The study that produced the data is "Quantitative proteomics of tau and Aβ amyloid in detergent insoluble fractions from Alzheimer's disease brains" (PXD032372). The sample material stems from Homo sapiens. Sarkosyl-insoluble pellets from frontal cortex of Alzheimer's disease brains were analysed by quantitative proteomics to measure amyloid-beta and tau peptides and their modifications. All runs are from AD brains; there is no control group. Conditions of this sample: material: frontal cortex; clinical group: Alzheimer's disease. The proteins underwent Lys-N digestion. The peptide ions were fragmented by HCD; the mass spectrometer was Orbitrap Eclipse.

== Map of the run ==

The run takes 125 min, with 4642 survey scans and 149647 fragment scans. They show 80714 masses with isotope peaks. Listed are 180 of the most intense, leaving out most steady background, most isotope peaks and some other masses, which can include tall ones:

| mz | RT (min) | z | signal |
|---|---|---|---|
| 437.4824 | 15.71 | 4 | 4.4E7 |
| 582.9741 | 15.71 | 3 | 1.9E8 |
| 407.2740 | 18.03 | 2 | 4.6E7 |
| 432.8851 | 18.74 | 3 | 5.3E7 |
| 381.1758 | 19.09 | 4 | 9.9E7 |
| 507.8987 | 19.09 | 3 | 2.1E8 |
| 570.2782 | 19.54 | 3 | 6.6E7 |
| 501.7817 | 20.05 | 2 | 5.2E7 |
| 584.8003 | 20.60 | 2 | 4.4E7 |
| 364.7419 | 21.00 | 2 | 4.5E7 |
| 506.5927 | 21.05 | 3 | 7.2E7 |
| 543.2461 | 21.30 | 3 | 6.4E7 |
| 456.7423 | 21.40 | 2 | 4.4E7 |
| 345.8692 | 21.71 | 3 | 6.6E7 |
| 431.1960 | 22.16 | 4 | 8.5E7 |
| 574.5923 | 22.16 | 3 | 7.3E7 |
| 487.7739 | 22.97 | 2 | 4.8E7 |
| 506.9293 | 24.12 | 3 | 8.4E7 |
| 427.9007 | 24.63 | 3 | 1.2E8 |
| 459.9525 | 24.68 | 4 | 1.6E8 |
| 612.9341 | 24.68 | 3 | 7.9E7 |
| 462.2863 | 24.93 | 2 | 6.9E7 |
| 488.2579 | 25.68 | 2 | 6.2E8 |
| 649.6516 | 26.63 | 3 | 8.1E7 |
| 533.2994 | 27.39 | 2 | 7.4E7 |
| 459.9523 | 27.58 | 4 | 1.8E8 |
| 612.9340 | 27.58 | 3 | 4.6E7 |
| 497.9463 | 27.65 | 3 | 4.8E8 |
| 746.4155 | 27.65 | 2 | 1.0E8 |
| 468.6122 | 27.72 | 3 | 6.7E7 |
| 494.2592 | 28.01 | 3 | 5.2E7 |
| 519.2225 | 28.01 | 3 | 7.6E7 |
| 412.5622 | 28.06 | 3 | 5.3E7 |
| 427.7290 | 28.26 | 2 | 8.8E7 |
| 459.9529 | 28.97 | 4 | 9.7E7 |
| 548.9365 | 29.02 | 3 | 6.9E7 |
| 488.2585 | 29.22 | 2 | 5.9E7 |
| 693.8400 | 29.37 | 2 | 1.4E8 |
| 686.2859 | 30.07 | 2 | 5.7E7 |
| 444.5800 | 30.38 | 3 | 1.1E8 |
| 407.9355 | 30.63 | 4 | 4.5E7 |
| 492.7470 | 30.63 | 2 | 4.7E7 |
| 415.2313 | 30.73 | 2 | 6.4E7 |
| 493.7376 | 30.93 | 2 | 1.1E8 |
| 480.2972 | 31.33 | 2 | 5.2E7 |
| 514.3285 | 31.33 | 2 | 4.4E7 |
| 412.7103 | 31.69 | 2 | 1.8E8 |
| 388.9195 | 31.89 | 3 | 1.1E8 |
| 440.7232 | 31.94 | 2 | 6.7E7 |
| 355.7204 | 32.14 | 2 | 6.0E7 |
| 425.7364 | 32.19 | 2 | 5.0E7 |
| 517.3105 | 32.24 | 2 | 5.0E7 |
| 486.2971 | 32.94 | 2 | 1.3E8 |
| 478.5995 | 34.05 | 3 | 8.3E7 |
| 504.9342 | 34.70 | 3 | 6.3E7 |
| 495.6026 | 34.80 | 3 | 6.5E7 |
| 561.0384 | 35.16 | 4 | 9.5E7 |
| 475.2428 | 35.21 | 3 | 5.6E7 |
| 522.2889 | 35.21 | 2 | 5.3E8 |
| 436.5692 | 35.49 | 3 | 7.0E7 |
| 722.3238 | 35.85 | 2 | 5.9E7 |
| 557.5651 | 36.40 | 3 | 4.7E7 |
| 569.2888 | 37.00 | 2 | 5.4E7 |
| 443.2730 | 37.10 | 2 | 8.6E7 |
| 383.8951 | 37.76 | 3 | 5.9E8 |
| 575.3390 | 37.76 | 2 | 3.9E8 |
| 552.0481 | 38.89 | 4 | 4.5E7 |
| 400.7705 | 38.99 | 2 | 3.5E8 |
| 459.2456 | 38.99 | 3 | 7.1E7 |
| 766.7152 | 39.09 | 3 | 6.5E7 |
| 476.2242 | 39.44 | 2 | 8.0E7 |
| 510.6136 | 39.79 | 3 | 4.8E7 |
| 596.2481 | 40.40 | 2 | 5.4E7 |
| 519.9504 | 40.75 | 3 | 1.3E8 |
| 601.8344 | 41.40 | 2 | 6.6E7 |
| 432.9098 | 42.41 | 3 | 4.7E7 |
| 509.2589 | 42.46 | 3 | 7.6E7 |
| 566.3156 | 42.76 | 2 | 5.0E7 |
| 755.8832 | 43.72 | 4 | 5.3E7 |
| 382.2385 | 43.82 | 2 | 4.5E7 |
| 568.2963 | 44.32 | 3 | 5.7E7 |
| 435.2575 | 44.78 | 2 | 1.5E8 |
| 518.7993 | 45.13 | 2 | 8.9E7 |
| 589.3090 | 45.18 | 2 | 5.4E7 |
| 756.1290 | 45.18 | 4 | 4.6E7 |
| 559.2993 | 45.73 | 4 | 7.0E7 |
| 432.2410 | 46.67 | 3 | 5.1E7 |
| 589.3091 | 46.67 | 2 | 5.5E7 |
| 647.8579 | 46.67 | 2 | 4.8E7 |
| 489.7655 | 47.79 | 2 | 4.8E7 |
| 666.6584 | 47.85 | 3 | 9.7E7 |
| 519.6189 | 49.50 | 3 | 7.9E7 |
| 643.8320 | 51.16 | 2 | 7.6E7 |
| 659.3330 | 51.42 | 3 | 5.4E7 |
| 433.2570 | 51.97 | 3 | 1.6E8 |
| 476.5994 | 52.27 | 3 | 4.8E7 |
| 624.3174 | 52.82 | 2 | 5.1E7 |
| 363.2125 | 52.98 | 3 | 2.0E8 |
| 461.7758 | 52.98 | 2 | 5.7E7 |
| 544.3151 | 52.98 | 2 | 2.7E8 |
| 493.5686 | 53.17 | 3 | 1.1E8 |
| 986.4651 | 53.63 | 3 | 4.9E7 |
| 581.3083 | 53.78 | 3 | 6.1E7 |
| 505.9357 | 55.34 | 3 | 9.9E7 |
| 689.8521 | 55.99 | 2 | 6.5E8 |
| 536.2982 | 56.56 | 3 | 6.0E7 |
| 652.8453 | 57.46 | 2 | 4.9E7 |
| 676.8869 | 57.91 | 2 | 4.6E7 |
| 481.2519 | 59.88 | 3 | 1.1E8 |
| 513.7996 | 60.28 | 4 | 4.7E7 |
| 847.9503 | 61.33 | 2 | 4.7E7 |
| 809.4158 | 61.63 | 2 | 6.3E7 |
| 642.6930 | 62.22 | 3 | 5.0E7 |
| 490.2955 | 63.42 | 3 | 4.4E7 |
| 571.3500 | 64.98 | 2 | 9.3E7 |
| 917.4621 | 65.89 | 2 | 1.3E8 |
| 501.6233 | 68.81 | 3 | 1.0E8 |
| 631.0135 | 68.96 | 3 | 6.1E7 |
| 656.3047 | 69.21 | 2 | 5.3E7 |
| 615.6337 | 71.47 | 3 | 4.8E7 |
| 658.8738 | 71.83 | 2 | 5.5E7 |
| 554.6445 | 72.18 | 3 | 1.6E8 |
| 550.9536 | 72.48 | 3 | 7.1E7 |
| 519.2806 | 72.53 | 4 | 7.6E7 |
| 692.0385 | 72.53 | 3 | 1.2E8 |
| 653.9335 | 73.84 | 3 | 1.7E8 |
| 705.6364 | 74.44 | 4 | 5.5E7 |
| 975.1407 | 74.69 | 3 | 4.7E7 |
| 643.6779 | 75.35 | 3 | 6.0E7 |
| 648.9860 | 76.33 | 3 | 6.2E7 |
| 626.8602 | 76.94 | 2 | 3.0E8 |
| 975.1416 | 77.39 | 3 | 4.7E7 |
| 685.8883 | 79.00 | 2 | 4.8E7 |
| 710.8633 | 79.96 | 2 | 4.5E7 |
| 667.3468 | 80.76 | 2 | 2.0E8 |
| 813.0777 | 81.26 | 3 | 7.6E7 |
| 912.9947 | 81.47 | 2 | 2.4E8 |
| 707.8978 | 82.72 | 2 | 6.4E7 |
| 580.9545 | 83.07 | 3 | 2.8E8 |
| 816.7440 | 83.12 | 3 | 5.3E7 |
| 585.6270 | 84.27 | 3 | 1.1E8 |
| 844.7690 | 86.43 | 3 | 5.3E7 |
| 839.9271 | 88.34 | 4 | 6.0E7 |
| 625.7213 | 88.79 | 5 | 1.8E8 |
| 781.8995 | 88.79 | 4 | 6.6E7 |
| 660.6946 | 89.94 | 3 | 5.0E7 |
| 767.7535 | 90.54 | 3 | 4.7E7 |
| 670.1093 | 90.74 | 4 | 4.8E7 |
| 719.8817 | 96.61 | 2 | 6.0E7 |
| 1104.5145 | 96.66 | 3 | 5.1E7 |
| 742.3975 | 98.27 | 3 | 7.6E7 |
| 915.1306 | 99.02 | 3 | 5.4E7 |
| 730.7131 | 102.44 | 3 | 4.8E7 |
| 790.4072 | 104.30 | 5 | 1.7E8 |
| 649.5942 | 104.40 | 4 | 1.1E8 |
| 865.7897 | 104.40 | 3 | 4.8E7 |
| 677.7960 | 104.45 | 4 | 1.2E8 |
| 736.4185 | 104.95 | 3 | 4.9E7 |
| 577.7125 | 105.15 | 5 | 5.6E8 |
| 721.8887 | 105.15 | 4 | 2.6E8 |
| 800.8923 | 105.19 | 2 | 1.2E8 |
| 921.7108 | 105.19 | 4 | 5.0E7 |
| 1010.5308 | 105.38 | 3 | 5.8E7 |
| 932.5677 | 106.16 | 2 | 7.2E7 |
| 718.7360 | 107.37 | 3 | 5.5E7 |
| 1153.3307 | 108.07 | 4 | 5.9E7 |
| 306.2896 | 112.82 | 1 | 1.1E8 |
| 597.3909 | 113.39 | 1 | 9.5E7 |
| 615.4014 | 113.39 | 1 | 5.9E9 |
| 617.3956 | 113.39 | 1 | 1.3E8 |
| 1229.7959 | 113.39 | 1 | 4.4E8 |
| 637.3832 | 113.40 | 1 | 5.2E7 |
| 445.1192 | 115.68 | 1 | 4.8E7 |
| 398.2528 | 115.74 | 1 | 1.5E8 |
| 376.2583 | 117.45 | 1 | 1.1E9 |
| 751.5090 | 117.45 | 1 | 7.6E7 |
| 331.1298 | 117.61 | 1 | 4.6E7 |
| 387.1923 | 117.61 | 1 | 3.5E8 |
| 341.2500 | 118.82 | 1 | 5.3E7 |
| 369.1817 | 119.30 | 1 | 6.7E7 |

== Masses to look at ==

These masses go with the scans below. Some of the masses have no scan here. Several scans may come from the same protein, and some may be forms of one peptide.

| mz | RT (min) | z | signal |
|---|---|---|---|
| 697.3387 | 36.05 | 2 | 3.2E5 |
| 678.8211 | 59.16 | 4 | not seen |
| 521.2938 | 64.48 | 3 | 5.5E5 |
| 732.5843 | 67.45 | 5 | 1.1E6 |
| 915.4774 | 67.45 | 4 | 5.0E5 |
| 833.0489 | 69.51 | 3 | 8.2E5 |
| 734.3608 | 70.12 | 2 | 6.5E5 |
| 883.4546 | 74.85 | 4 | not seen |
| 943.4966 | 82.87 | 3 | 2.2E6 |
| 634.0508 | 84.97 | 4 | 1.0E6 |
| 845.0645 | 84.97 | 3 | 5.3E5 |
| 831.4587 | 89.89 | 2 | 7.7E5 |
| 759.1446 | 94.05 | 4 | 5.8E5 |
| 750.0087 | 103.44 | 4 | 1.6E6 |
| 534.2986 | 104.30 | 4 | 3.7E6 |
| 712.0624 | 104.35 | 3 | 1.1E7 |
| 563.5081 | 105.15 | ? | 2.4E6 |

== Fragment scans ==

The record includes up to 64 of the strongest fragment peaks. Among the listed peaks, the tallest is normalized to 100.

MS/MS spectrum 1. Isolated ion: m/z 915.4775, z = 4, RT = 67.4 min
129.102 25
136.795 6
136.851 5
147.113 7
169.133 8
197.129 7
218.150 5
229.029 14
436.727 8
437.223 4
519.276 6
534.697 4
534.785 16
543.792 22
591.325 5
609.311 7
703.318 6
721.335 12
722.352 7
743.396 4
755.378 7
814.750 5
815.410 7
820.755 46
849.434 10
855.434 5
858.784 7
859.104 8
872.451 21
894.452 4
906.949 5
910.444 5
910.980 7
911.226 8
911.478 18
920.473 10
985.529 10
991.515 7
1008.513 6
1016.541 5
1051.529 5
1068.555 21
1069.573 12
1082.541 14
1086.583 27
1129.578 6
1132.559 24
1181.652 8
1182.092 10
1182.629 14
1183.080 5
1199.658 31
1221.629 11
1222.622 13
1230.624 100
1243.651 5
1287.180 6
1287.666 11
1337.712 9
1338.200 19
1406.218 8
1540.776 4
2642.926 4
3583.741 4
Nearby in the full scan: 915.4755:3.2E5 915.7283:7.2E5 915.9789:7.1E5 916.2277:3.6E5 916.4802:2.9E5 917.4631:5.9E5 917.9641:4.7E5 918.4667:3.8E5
Call: KLATQSNEITIPVTFESRAQLGGPEAAKSDETAAK
Posterior probability: 99%
Fragment assignments:
mz,ion
1230.62,y24²⁺
820.76,y24³⁺
1199.66,b11
1086.58,b10
129.10,y1-H2O
1132.56,y22²⁺
543.79,b10²⁺
872.45,b8
1068.56,b10-H2O
911.48,prec-NH3⁴⁺ M+1
534.79,b10-H2O²⁺
1182.63,b11-NH3
1082.54,y31³⁺
1069.57,b10-NH3
721.34,y7
1221.63,b23²⁺
920.47,y9
849.43,y8
985.53,b9
1182.09,y23²⁺
1337.71,y26²⁺
436.73,b8²⁺
169.13,internal-PV-CO
1181.65,b11-H2O
911.23,prec-NH3⁴⁺
755.38,y22³⁺
991.52,y10
609.31,y12²⁺
197.13,internal-PV
147.11,y1
910.98,prec-H2O⁴⁺
1287.18,y25²⁺
519.28,y5
703.32,y7-H2O
1008.51,y20²⁺
855.43,b8-NH3
591.33,b11-H2O²⁺
218.15,y2
743.40,b7

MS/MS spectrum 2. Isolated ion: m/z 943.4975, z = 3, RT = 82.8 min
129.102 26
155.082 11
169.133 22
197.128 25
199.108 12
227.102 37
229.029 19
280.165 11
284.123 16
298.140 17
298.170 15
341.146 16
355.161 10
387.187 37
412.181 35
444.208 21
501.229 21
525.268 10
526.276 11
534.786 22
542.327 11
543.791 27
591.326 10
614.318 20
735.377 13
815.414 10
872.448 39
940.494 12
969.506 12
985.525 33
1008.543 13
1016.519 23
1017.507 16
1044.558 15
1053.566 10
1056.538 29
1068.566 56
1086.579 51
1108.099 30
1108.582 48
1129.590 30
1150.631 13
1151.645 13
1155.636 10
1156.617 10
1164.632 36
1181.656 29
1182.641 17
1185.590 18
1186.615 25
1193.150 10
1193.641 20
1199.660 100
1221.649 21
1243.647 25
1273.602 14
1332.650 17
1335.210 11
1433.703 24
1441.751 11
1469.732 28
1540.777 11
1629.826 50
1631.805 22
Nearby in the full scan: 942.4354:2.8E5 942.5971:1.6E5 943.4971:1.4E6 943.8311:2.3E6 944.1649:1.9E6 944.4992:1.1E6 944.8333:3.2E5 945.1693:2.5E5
Compared with scan 1, this peptide measures about 830.41 Da lighter. The peaks in common include scan 1's b8, b9, b10, b10²⁺, b11 and b23²⁺. Shifted by that mass, divided by the ion's charge: that scan's y24²⁺ to 815.41 (y16²⁺ here).
Call: KLATQSNEITIPVTFESRAQLGGPEAA
Posterior probability: 99%
Fragment assignments:
mz,ion
1199.66,b11
1068.57,b10-H2O
1086.58,b10
1629.83,y16
872.45,b8
227.10,internal-PE
387.19,y4
1164.63,b21²⁺
985.53,b9
1108.10,b20²⁺
1181.66,b11-H2O
1056.54,y11
543.79,b10²⁺
197.13,internal-PV
1433.70,y14
534.79,b10-H2O²⁺
169.13,internal-PV-CO
1221.65,b23²⁺
444.21,y5
501.23,y6
614.32,y7
1185.59,y12
1182.64,b11-NH3
298.14,internal-PEA
1332.65,y13
341.15,internal-GGPE
284.12,internal-GPE
1008.54,b18²⁺
199.11,internal-PE-CO
969.51,y10
542.33,b5
155.08,internal-GP
1155.64,b21-H2O²⁺
1193.15,b22²⁺
355.16,internal-GPEA
591.33,b11-H2O²⁺
815.41,y16²⁺

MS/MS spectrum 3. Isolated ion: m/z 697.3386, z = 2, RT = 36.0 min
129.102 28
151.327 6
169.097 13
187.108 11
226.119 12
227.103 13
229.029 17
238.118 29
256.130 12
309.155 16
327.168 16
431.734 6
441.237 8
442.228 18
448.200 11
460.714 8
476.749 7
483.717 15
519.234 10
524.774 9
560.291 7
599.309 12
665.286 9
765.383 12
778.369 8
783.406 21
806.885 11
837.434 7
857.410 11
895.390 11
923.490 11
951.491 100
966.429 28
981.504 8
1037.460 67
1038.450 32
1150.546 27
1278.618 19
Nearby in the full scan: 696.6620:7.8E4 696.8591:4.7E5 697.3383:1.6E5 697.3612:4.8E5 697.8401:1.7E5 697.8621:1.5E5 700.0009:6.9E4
Call: KGSSGGYGSGGAALQP
Posterior probability: 90%
Fragment assignments:
mz,ion
1037.46,b13
966.43,b12
1150.55,b14
1278.62,b15
483.72,b12²⁺
169.10,b2-NH3
227.10,y2-NH3
256.13,b3-NH3
226.12,y2-H2O
448.20,b11²⁺
895.39,b11
519.23,b13²⁺

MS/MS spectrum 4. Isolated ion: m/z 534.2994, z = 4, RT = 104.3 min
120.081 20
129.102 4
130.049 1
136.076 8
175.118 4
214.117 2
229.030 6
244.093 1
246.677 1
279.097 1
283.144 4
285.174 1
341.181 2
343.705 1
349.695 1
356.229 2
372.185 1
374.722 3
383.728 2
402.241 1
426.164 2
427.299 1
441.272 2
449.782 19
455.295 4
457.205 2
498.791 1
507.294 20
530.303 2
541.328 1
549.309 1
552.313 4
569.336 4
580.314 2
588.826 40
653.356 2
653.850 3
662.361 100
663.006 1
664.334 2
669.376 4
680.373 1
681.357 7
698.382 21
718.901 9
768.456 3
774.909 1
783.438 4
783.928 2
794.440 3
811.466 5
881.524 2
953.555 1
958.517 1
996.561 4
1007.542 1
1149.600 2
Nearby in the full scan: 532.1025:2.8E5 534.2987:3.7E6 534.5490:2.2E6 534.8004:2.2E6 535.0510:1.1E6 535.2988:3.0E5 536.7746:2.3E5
Call: KINVNEIFYDLVRQINR
Posterior probability: 99%
Fragment assignments:
mz,ion
662.36,y10²⁺
588.83,y9²⁺
698.38,b6
120.08,Imm-F
507.29,y8²⁺
449.78,y7²⁺
718.90,y11²⁺
136.08,Imm-Y
681.36,b6-NH3
811.47,b7
175.12,y1
996.56,y8-NH3
569.34,b5
455.30,b4
552.31,b5-NH3
653.85,y10-NH3²⁺
794.44,b7-NH3
881.52,y7-NH3
341.18,b6-NH3²⁺
457.21,internal-NVNE
530.30,y4
653.36,y10-H2O²⁺
426.16,internal-FYD
441.27,y7-NH3²⁺
356.23,b3
214.12,internal-NV
580.31,y9-NH3²⁺
343.71,y5²⁺
680.37,b6-H2O
774.91,y12-NH3²⁺
285.17,b5²⁺
349.70,b6²⁺
279.10,internal-YD
402.24,y3
427.30,a4
244.09,internal-NE

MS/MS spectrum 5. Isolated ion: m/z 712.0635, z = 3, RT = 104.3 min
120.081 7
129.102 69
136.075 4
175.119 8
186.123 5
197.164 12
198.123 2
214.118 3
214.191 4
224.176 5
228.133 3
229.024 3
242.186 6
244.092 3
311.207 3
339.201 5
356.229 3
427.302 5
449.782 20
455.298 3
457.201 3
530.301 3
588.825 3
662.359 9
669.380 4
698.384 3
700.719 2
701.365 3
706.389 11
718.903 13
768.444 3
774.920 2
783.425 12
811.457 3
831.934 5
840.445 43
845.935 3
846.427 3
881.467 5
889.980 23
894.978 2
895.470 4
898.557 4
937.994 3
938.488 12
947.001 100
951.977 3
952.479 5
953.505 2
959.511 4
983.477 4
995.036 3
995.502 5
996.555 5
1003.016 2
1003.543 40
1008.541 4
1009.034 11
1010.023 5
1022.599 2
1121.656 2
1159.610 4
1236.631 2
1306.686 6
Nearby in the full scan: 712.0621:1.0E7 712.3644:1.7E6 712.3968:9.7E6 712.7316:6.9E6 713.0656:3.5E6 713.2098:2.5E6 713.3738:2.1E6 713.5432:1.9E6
Same neutral mass as scan 4, at another charge and at about the same time. The peaks in common include that scan's b4, b6, y1, y4, y7²⁺, y9²⁺, y10²⁺ and y11²⁺.
Call: KINVNEIFYDLVRQINR
Posterior probability: 99%
Fragment assignments:
mz,ion
947.00,y15²⁺
840.45,y13²⁺
1003.54,y16²⁺
889.98,y14²⁺
449.78,y7²⁺
718.90,y11²⁺
783.43,y12²⁺
938.49,y15-NH3²⁺
706.39,prec-NH3³⁺
662.36,y10²⁺
175.12,y1
120.08,Imm-F
242.19,b2
1306.69,y10-NH3
339.20,b3-NH3
186.12,internal-NV-CO
996.56,y8-NH3
427.30,a4
224.18,b2-H2O
831.93,y13-NH3²⁺
881.47,y14-NH3²⁺
898.56,y7
136.08,Imm-Y
669.38,y5-NH3
1159.61,y9-NH3
214.19,a2
214.12,internal-NV
768.44,y6-NH3
588.83,y9²⁺
457.20,internal-NVNE
356.23,b3
228.13,internal-IN
455.30,b4
530.30,y4
698.38,b6
995.04,y16-NH3²⁺
937.99,y15-H2O²⁺
244.09,internal-NE
1236.63,b10

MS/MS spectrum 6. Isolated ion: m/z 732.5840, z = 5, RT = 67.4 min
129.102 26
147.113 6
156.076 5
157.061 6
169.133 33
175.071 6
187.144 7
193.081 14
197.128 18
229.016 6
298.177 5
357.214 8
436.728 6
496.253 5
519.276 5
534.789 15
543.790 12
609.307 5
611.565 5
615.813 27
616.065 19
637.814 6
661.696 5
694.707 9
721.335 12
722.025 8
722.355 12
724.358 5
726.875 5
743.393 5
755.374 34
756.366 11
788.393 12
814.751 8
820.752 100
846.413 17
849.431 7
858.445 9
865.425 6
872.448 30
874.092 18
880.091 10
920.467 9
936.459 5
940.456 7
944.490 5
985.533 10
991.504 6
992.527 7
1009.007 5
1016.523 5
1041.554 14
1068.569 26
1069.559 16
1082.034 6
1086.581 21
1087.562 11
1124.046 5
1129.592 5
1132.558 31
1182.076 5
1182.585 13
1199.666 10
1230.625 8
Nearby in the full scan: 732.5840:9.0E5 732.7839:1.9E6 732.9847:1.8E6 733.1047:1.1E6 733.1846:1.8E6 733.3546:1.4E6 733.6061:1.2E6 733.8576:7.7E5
The same neutral mass as scan 1, in a different charge state and at about the same time. The peaks in common include scan 1's y9, y10, y12²⁺, y22²⁺, y22³⁺, y23²⁺, y24²⁺ and y24³⁺.
Call: KLATQSNEITIPVTFESRAQLGGPEAAKSDETAAK
Posterior probability: 90%
Fragment assignments:
mz,ion
820.75,y24³⁺
755.37,y22³⁺
169.13,internal-PV-CO
1132.56,y22²⁺
872.45,b8
129.10,y1-H2O
1068.57,b10-H2O
1086.58,b10
197.13,internal-PV
1069.56,b10-NH3
534.79,b10-H2O²⁺
1182.59,y23²⁺ M+1
721.34,y7
788.39,y23³⁺
543.79,b10²⁺
985.53,b9
1199.67,b11
920.47,y9
858.45,y25³⁺
1230.63,y24²⁺
849.43,y8
1082.03,y21²⁺
436.73,b8²⁺
991.50,y10
637.81,y13²⁺
147.11,y1
609.31,y12²⁺
743.39,b7
519.28,y5
1124.05,y22-NH3²⁺
1182.08,y23²⁺
298.18,internal-PVT
496.25,y10²⁺

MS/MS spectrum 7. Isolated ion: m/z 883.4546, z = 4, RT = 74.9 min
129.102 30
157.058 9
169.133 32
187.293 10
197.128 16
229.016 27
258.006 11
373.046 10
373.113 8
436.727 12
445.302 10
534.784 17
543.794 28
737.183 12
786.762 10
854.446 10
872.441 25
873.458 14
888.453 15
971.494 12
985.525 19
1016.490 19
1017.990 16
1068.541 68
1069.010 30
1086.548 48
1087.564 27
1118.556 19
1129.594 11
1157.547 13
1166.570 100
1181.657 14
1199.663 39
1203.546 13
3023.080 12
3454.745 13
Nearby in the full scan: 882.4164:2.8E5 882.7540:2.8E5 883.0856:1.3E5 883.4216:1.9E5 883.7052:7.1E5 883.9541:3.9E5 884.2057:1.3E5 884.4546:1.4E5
Compared with scan 1, this peptide measures about 128.09 Da lighter. Shared peaks include that scan's b8, b8²⁺, b9, b10²⁺ and b11. Moved by the same mass, divided by the ion's charge: scan 1's y24²⁺ to 1166.57 (y23²⁺ here).
Call: KLATQSNEITIPVTFESRAQLGGPEAAKSDETAA
Posterior probability: 60%
Fragment assignments:
mz,ion
1166.57,y23²⁺
1199.66,b11
543.79,b10²⁺
872.44,b8
985.53,b9
534.78,b10-H2O²⁺
1017.99,y20²⁺
1181.66,b11-H2O
1203.55,y13
436.73,b8²⁺
854.45,b8-H2O

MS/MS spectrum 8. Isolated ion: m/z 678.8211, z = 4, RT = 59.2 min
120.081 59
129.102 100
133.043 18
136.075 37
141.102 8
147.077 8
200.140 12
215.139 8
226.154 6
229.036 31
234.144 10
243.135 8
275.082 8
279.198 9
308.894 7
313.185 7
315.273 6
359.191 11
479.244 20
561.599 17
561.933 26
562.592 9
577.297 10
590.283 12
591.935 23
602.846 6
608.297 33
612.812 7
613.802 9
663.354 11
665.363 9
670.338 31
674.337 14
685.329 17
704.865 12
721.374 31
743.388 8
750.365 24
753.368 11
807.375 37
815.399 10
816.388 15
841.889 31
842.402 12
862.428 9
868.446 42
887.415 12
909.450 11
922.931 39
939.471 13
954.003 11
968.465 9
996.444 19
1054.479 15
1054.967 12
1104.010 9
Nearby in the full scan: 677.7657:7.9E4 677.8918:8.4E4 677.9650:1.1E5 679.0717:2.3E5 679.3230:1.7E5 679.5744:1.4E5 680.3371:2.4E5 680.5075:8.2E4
Call: KEQGQNLARQWC[Carbamidomethyl]NC[Carbamidomethyl]AFLESSAKS
Posterior probability: 99%
Fragment assignments:
mz,ion
120.08,Imm-F
868.45,y8
922.93,b15²⁺
807.38,b13²⁺
608.30,y6
721.37,y7
670.34,b11²⁺
750.37,b12²⁺
591.94,b14³⁺
479.24,y5
996.44,b16²⁺
133.04,Imm-C(cam)
685.33,b6
939.47,y9
887.42,b14²⁺
200.14,internal-AK
590.28,y6-H2O
577.30,b10²⁺
234.14,y2
215.14,internal-LE-CO
243.14,internal-LE
275.08,internal-C[Carbamidomethyl]N

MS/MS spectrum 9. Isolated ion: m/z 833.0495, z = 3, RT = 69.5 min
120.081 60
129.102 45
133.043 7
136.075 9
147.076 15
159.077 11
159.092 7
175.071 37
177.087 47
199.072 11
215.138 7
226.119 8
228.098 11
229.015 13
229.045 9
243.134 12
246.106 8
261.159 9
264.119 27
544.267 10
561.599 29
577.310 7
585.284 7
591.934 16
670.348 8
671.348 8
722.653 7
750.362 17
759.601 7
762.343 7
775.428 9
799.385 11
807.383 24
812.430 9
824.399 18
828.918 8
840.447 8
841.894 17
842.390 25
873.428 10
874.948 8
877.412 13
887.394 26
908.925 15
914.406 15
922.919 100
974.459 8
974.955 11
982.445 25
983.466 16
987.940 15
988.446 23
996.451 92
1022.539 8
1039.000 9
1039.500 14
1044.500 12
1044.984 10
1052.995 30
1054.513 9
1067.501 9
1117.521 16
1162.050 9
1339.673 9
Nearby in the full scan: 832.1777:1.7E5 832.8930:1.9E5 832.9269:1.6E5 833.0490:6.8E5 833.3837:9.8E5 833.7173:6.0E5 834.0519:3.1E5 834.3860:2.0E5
Relative to scan 8, the neutral mass is about 215.13 Da lighter. Shared peaks include scan 8's b10²⁺, b11²⁺, b12²⁺, b13²⁺, b15²⁺ and b16²⁺. Shifted by that mass: scan 8's y5 to 264.12 (y3 here).
Call: KEQGQNLARQWC[Carbamidomethyl]NC[Carbamidomethyl]AFLESSA
Posterior probability: 99%
Fragment assignments:
mz,ion
922.92,b15²⁺
996.45,b16²⁺
120.08,Imm-F
177.09,y2
175.07,internal-SS
1053.00,b17²⁺
264.12,y3
887.39,b14²⁺
807.38,b13²⁺
988.45,b16-NH3²⁺ M+1
750.36,b12²⁺
1117.52,b18²⁺
914.41,b15-NH3²⁺
987.94,b16-NH3²⁺
147.08,internal-SS-CO
243.13,internal-LE
159.08,y2-H2O
261.16,internal-FL
1339.67,b11
246.11,y3-H2O
670.35,b11²⁺
577.31,b10²⁺
215.14,internal-LE-CO
133.04,Imm-C(cam)
159.09,Imm-W

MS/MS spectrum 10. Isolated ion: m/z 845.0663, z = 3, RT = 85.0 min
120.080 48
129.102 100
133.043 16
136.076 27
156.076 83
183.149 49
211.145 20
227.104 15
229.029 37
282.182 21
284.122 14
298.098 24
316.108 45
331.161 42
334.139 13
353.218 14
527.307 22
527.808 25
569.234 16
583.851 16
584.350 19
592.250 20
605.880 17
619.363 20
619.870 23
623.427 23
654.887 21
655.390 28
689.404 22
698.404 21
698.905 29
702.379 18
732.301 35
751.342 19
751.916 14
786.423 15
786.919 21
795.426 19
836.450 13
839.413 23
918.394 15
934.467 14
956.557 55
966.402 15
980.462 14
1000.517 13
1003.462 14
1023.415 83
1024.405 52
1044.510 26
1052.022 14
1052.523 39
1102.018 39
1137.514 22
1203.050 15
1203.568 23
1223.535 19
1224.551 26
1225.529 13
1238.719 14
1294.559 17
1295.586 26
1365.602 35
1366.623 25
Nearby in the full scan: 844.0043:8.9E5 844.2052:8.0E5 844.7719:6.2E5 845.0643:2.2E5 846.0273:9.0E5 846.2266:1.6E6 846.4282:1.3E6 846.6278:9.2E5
Call: KSDPFLVFYRSNEDGTFTIC[Carbamidomethyl]H
Posterior probability: 60%
Fragment assignments:
mz,ion
156.08,y1
120.08,Imm-F
316.11,y2
331.16,b3
1102.02,y18²⁺
136.08,Imm-Y
298.10,y2-H2O
133.04,Imm-C(cam)
1203.05,y20²⁺
Probable co-eluting peptide: KKGPLVFGEPIAASLGTDGTHYWS (3+, m/z 844.44): y4 592.25, b6 623.43, b9 956.56, y8 966.40, y9 1023.42, y11 1223.54, y13 1365.60

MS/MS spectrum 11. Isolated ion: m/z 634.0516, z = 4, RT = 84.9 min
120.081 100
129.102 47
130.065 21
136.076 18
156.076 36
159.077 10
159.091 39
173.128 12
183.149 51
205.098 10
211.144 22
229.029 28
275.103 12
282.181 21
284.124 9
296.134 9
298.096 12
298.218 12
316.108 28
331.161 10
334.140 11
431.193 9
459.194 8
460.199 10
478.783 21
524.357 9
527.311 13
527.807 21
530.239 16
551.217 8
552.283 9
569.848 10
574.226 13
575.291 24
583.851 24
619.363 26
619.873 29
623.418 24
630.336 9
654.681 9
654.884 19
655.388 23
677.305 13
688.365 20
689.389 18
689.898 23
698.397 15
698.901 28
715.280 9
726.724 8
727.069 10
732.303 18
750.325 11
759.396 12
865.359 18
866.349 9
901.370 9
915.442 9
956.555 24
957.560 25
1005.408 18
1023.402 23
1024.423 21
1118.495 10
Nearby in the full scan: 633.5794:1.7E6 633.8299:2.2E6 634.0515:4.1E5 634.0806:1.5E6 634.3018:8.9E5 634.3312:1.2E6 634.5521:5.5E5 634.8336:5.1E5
Call: KSDPFLVFYRSNEDGTFTIC[Carbamidomethyl]H
Posterior probability: 90%
Fragment assignments:
mz,ion
120.08,Imm-F
156.08,y1
316.11,y2
688.37,b6
865.36,y14-NH3²⁺
136.08,Imm-Y
530.24,y4
677.31,y5
298.10,y2-H2O
331.16,b3

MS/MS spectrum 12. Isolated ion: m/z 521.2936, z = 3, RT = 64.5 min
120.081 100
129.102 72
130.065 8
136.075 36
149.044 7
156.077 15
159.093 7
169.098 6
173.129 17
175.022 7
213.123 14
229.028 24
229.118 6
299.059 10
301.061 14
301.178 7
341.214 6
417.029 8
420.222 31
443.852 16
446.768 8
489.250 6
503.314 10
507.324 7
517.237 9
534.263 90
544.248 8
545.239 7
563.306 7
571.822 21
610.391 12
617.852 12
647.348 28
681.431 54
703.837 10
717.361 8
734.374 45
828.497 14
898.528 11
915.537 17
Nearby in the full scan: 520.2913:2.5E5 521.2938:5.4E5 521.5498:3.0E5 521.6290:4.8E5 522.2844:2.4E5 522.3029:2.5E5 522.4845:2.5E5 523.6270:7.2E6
Call: KPLTIGAFSLNSRTG
Posterior probability: 90%
Fragment assignments:
mz,ion
120.08,Imm-F
534.26,y5
681.43,b7
734.37,y7
420.22,y4
647.35,y6
571.82,b11²⁺
915.54,b9
828.50,b8
610.39,b6
517.24,y5-NH3
717.36,y7-NH3
341.21,b7²⁺

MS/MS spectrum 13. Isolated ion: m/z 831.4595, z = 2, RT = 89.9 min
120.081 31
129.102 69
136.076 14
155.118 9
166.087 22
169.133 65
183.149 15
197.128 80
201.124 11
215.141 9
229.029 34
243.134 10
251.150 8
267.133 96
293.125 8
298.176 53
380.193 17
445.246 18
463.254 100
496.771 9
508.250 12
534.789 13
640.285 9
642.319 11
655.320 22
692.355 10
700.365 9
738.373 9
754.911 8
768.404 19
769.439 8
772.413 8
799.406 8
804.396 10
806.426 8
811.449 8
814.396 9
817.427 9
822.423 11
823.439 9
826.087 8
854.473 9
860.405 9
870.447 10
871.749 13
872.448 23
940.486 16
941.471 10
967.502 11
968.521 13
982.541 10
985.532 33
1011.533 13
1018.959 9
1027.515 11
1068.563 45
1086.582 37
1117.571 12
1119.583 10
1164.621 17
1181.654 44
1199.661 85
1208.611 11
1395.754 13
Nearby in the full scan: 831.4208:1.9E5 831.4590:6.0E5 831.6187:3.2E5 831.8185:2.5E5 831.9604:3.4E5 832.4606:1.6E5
Against scan 2, this peptide measures about 1166.57 Da lighter. Recurring here: scan 2's b8, b9, b10 and b11. Moved by the same mass: that scan's y13 to 166.09 (y1 here), y14 to 267.13 (y2 here), y16 to 463.25 (y4 here).
Call: KLATQSNEITIPVTF
Posterior probability: 90%
Fragment assignments:
mz,ion
463.25,y4
267.13,y2
1199.66,b11
197.13,internal-PV
169.13,internal-PV-CO
298.18,internal-PVT
1068.56,b10-H2O
1181.65,b11-H2O
1086.58,b10
985.53,b9
120.08,Imm-F
872.45,b8
166.09,y1
445.25,y4-H2O
534.79,b10-H2O²⁺
201.12,internal-VT
243.13,internal-EI
215.14,internal-IT

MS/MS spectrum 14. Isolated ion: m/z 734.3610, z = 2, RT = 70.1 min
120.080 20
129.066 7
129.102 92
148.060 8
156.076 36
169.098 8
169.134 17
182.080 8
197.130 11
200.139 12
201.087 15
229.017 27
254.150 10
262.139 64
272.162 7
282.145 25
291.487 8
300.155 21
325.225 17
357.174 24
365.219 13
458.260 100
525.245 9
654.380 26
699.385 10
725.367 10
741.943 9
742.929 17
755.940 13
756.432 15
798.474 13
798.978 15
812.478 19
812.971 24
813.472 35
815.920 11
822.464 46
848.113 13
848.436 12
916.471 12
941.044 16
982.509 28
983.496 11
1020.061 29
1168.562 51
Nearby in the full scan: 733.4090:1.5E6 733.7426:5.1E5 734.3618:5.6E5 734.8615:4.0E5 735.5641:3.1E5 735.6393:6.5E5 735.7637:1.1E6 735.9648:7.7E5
Call: [Acetyl]-ASVGEC[Carbamidomethyl]PAPVPVKD
Posterior probability: 99%
Fragment assignments:
mz,ion
458.26,y4
262.14,y2
1168.56,y11
822.46,y8
982.51,y9
654.38,y6
282.15,b3-H2O
357.17,b4
300.16,b3
325.23,internal-PVK
201.09,b2
365.22,internal-PAPV
169.10,internal-PA
272.16,a3

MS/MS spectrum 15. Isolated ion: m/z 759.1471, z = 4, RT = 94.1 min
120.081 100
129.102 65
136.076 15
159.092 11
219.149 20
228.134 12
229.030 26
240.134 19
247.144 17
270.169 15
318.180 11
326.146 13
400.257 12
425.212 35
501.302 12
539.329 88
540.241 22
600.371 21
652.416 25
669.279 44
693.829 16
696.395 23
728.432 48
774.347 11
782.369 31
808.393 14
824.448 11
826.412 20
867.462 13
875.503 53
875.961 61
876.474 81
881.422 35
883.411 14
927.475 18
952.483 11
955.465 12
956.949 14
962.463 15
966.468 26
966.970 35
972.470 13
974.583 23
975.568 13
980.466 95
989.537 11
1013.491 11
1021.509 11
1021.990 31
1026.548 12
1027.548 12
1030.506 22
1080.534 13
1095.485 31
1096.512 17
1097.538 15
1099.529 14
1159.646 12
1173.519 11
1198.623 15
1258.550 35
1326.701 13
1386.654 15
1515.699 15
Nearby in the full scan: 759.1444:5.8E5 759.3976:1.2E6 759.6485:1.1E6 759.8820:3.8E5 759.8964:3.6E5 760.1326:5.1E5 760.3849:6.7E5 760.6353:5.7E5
Call: KSALTVQFVQGIFVEKYDPTIEDSYR
Posterior probability: 99%
Fragment assignments:
mz,ion
120.08,Imm-F
980.47,y8
875.50,b8
728.43,b7
669.28,y5
881.42,y14²⁺
1258.55,y10
425.21,y3
966.97,y16²⁺ M+1
1021.99,y17-NH3²⁺
1095.49,y9
782.37,y6
966.47,y16²⁺
974.58,b9
1030.51,y17²⁺
540.24,y4
600.37,b6
219.15,internal-FV-CO
247.14,internal-FV
693.83,y11²⁺
1386.65,y11
1515.70,y12
962.46,y8-H2O
136.08,Imm-Y
883.41,y7
326.15,y5-H2O²⁺
228.13,internal-VQ
1027.55,b18²⁺
400.26,b4
1159.65,b11
501.30,b5
1021.51,y17-H2O²⁺
318.18,internal-GIF
824.45,b15²⁺

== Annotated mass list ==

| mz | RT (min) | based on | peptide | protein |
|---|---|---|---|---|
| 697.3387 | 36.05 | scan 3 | KGSSGGYGSGGAALQP | WIPF2 |
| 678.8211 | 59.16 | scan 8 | KEQGQNLARQWC[Carbamidomethyl]NC[Carbamidomethyl]AFLESSAKS | RAP1A |
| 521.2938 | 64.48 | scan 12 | KPLTIGAFSLNSRTG | CPNE5 |
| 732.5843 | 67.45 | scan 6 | KLATQSNEITIPVTFESRAQLGGPEAAKSDETAAK | HSPB1 |
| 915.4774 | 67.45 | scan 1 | KLATQSNEITIPVTFESRAQLGGPEAAKSDETAAK | HSPB1 |
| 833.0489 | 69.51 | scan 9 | KEQGQNLARQWC[Carbamidomethyl]NC[Carbamidomethyl]AFLESSA | RAP1A |
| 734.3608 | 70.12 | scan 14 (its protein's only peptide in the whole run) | [Acetyl]-ASVGEC[Carbamidomethyl]PAPVPVKD | ATP5MF (rests on one peptide) |
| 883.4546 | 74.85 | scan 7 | KLATQSNEITIPVTFESRAQLGGPEAAKSDETAA (uncertain) | HSPB1, if the peptide is right |
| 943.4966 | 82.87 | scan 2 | KLATQSNEITIPVTFESRAQLGGPEAA | HSPB1 |
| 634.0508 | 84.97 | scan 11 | KSDPFLVFYRSNEDGTFTIC[Carbamidomethyl]H | CPNE5 (or a close relative) |
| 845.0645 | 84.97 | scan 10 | KSDPFLVFYRSNEDGTFTIC[Carbamidomethyl]H (uncertain) | CPNE5 (or a close relative), if the peptide is right |
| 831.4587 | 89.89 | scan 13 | KLATQSNEITIPVTF | HSPB1 |
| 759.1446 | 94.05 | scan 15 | KSALTVQFVQGIFVEKYDPTIEDSYR | RAP1A (or a close relative) |
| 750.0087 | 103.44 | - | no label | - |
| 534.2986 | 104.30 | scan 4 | KINVNEIFYDLVRQINR | RAP1A (or a close relative) |
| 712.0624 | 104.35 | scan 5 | KINVNEIFYDLVRQINR | RAP1A (or a close relative) |
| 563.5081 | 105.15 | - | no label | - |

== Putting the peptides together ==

- Scans 1, 2, 6 and 13: 3 peptides of Heat shock protein beta-1 (HSPB1, P04792). These scans cover residues 171-205 of its 205 residues. Scan 7 may belong here too.
- Scans 4, 5, 8, 9 and 15: 4 peptides of Ras-related protein Rap-1A (RAP1A, P62834). These scans cover residues 16-41 and 128-167 of its 184 residues. 2 of the peptides could also come from a close relative.
- Scans 11 and 12: 2 peptides of Copine-5 (CPNE5, Q9HCH3). These scans cover residues 132-146 and 196-216 of its 593 residues. 1 of the peptides could also come from a close relative. Scan 10 may belong here too.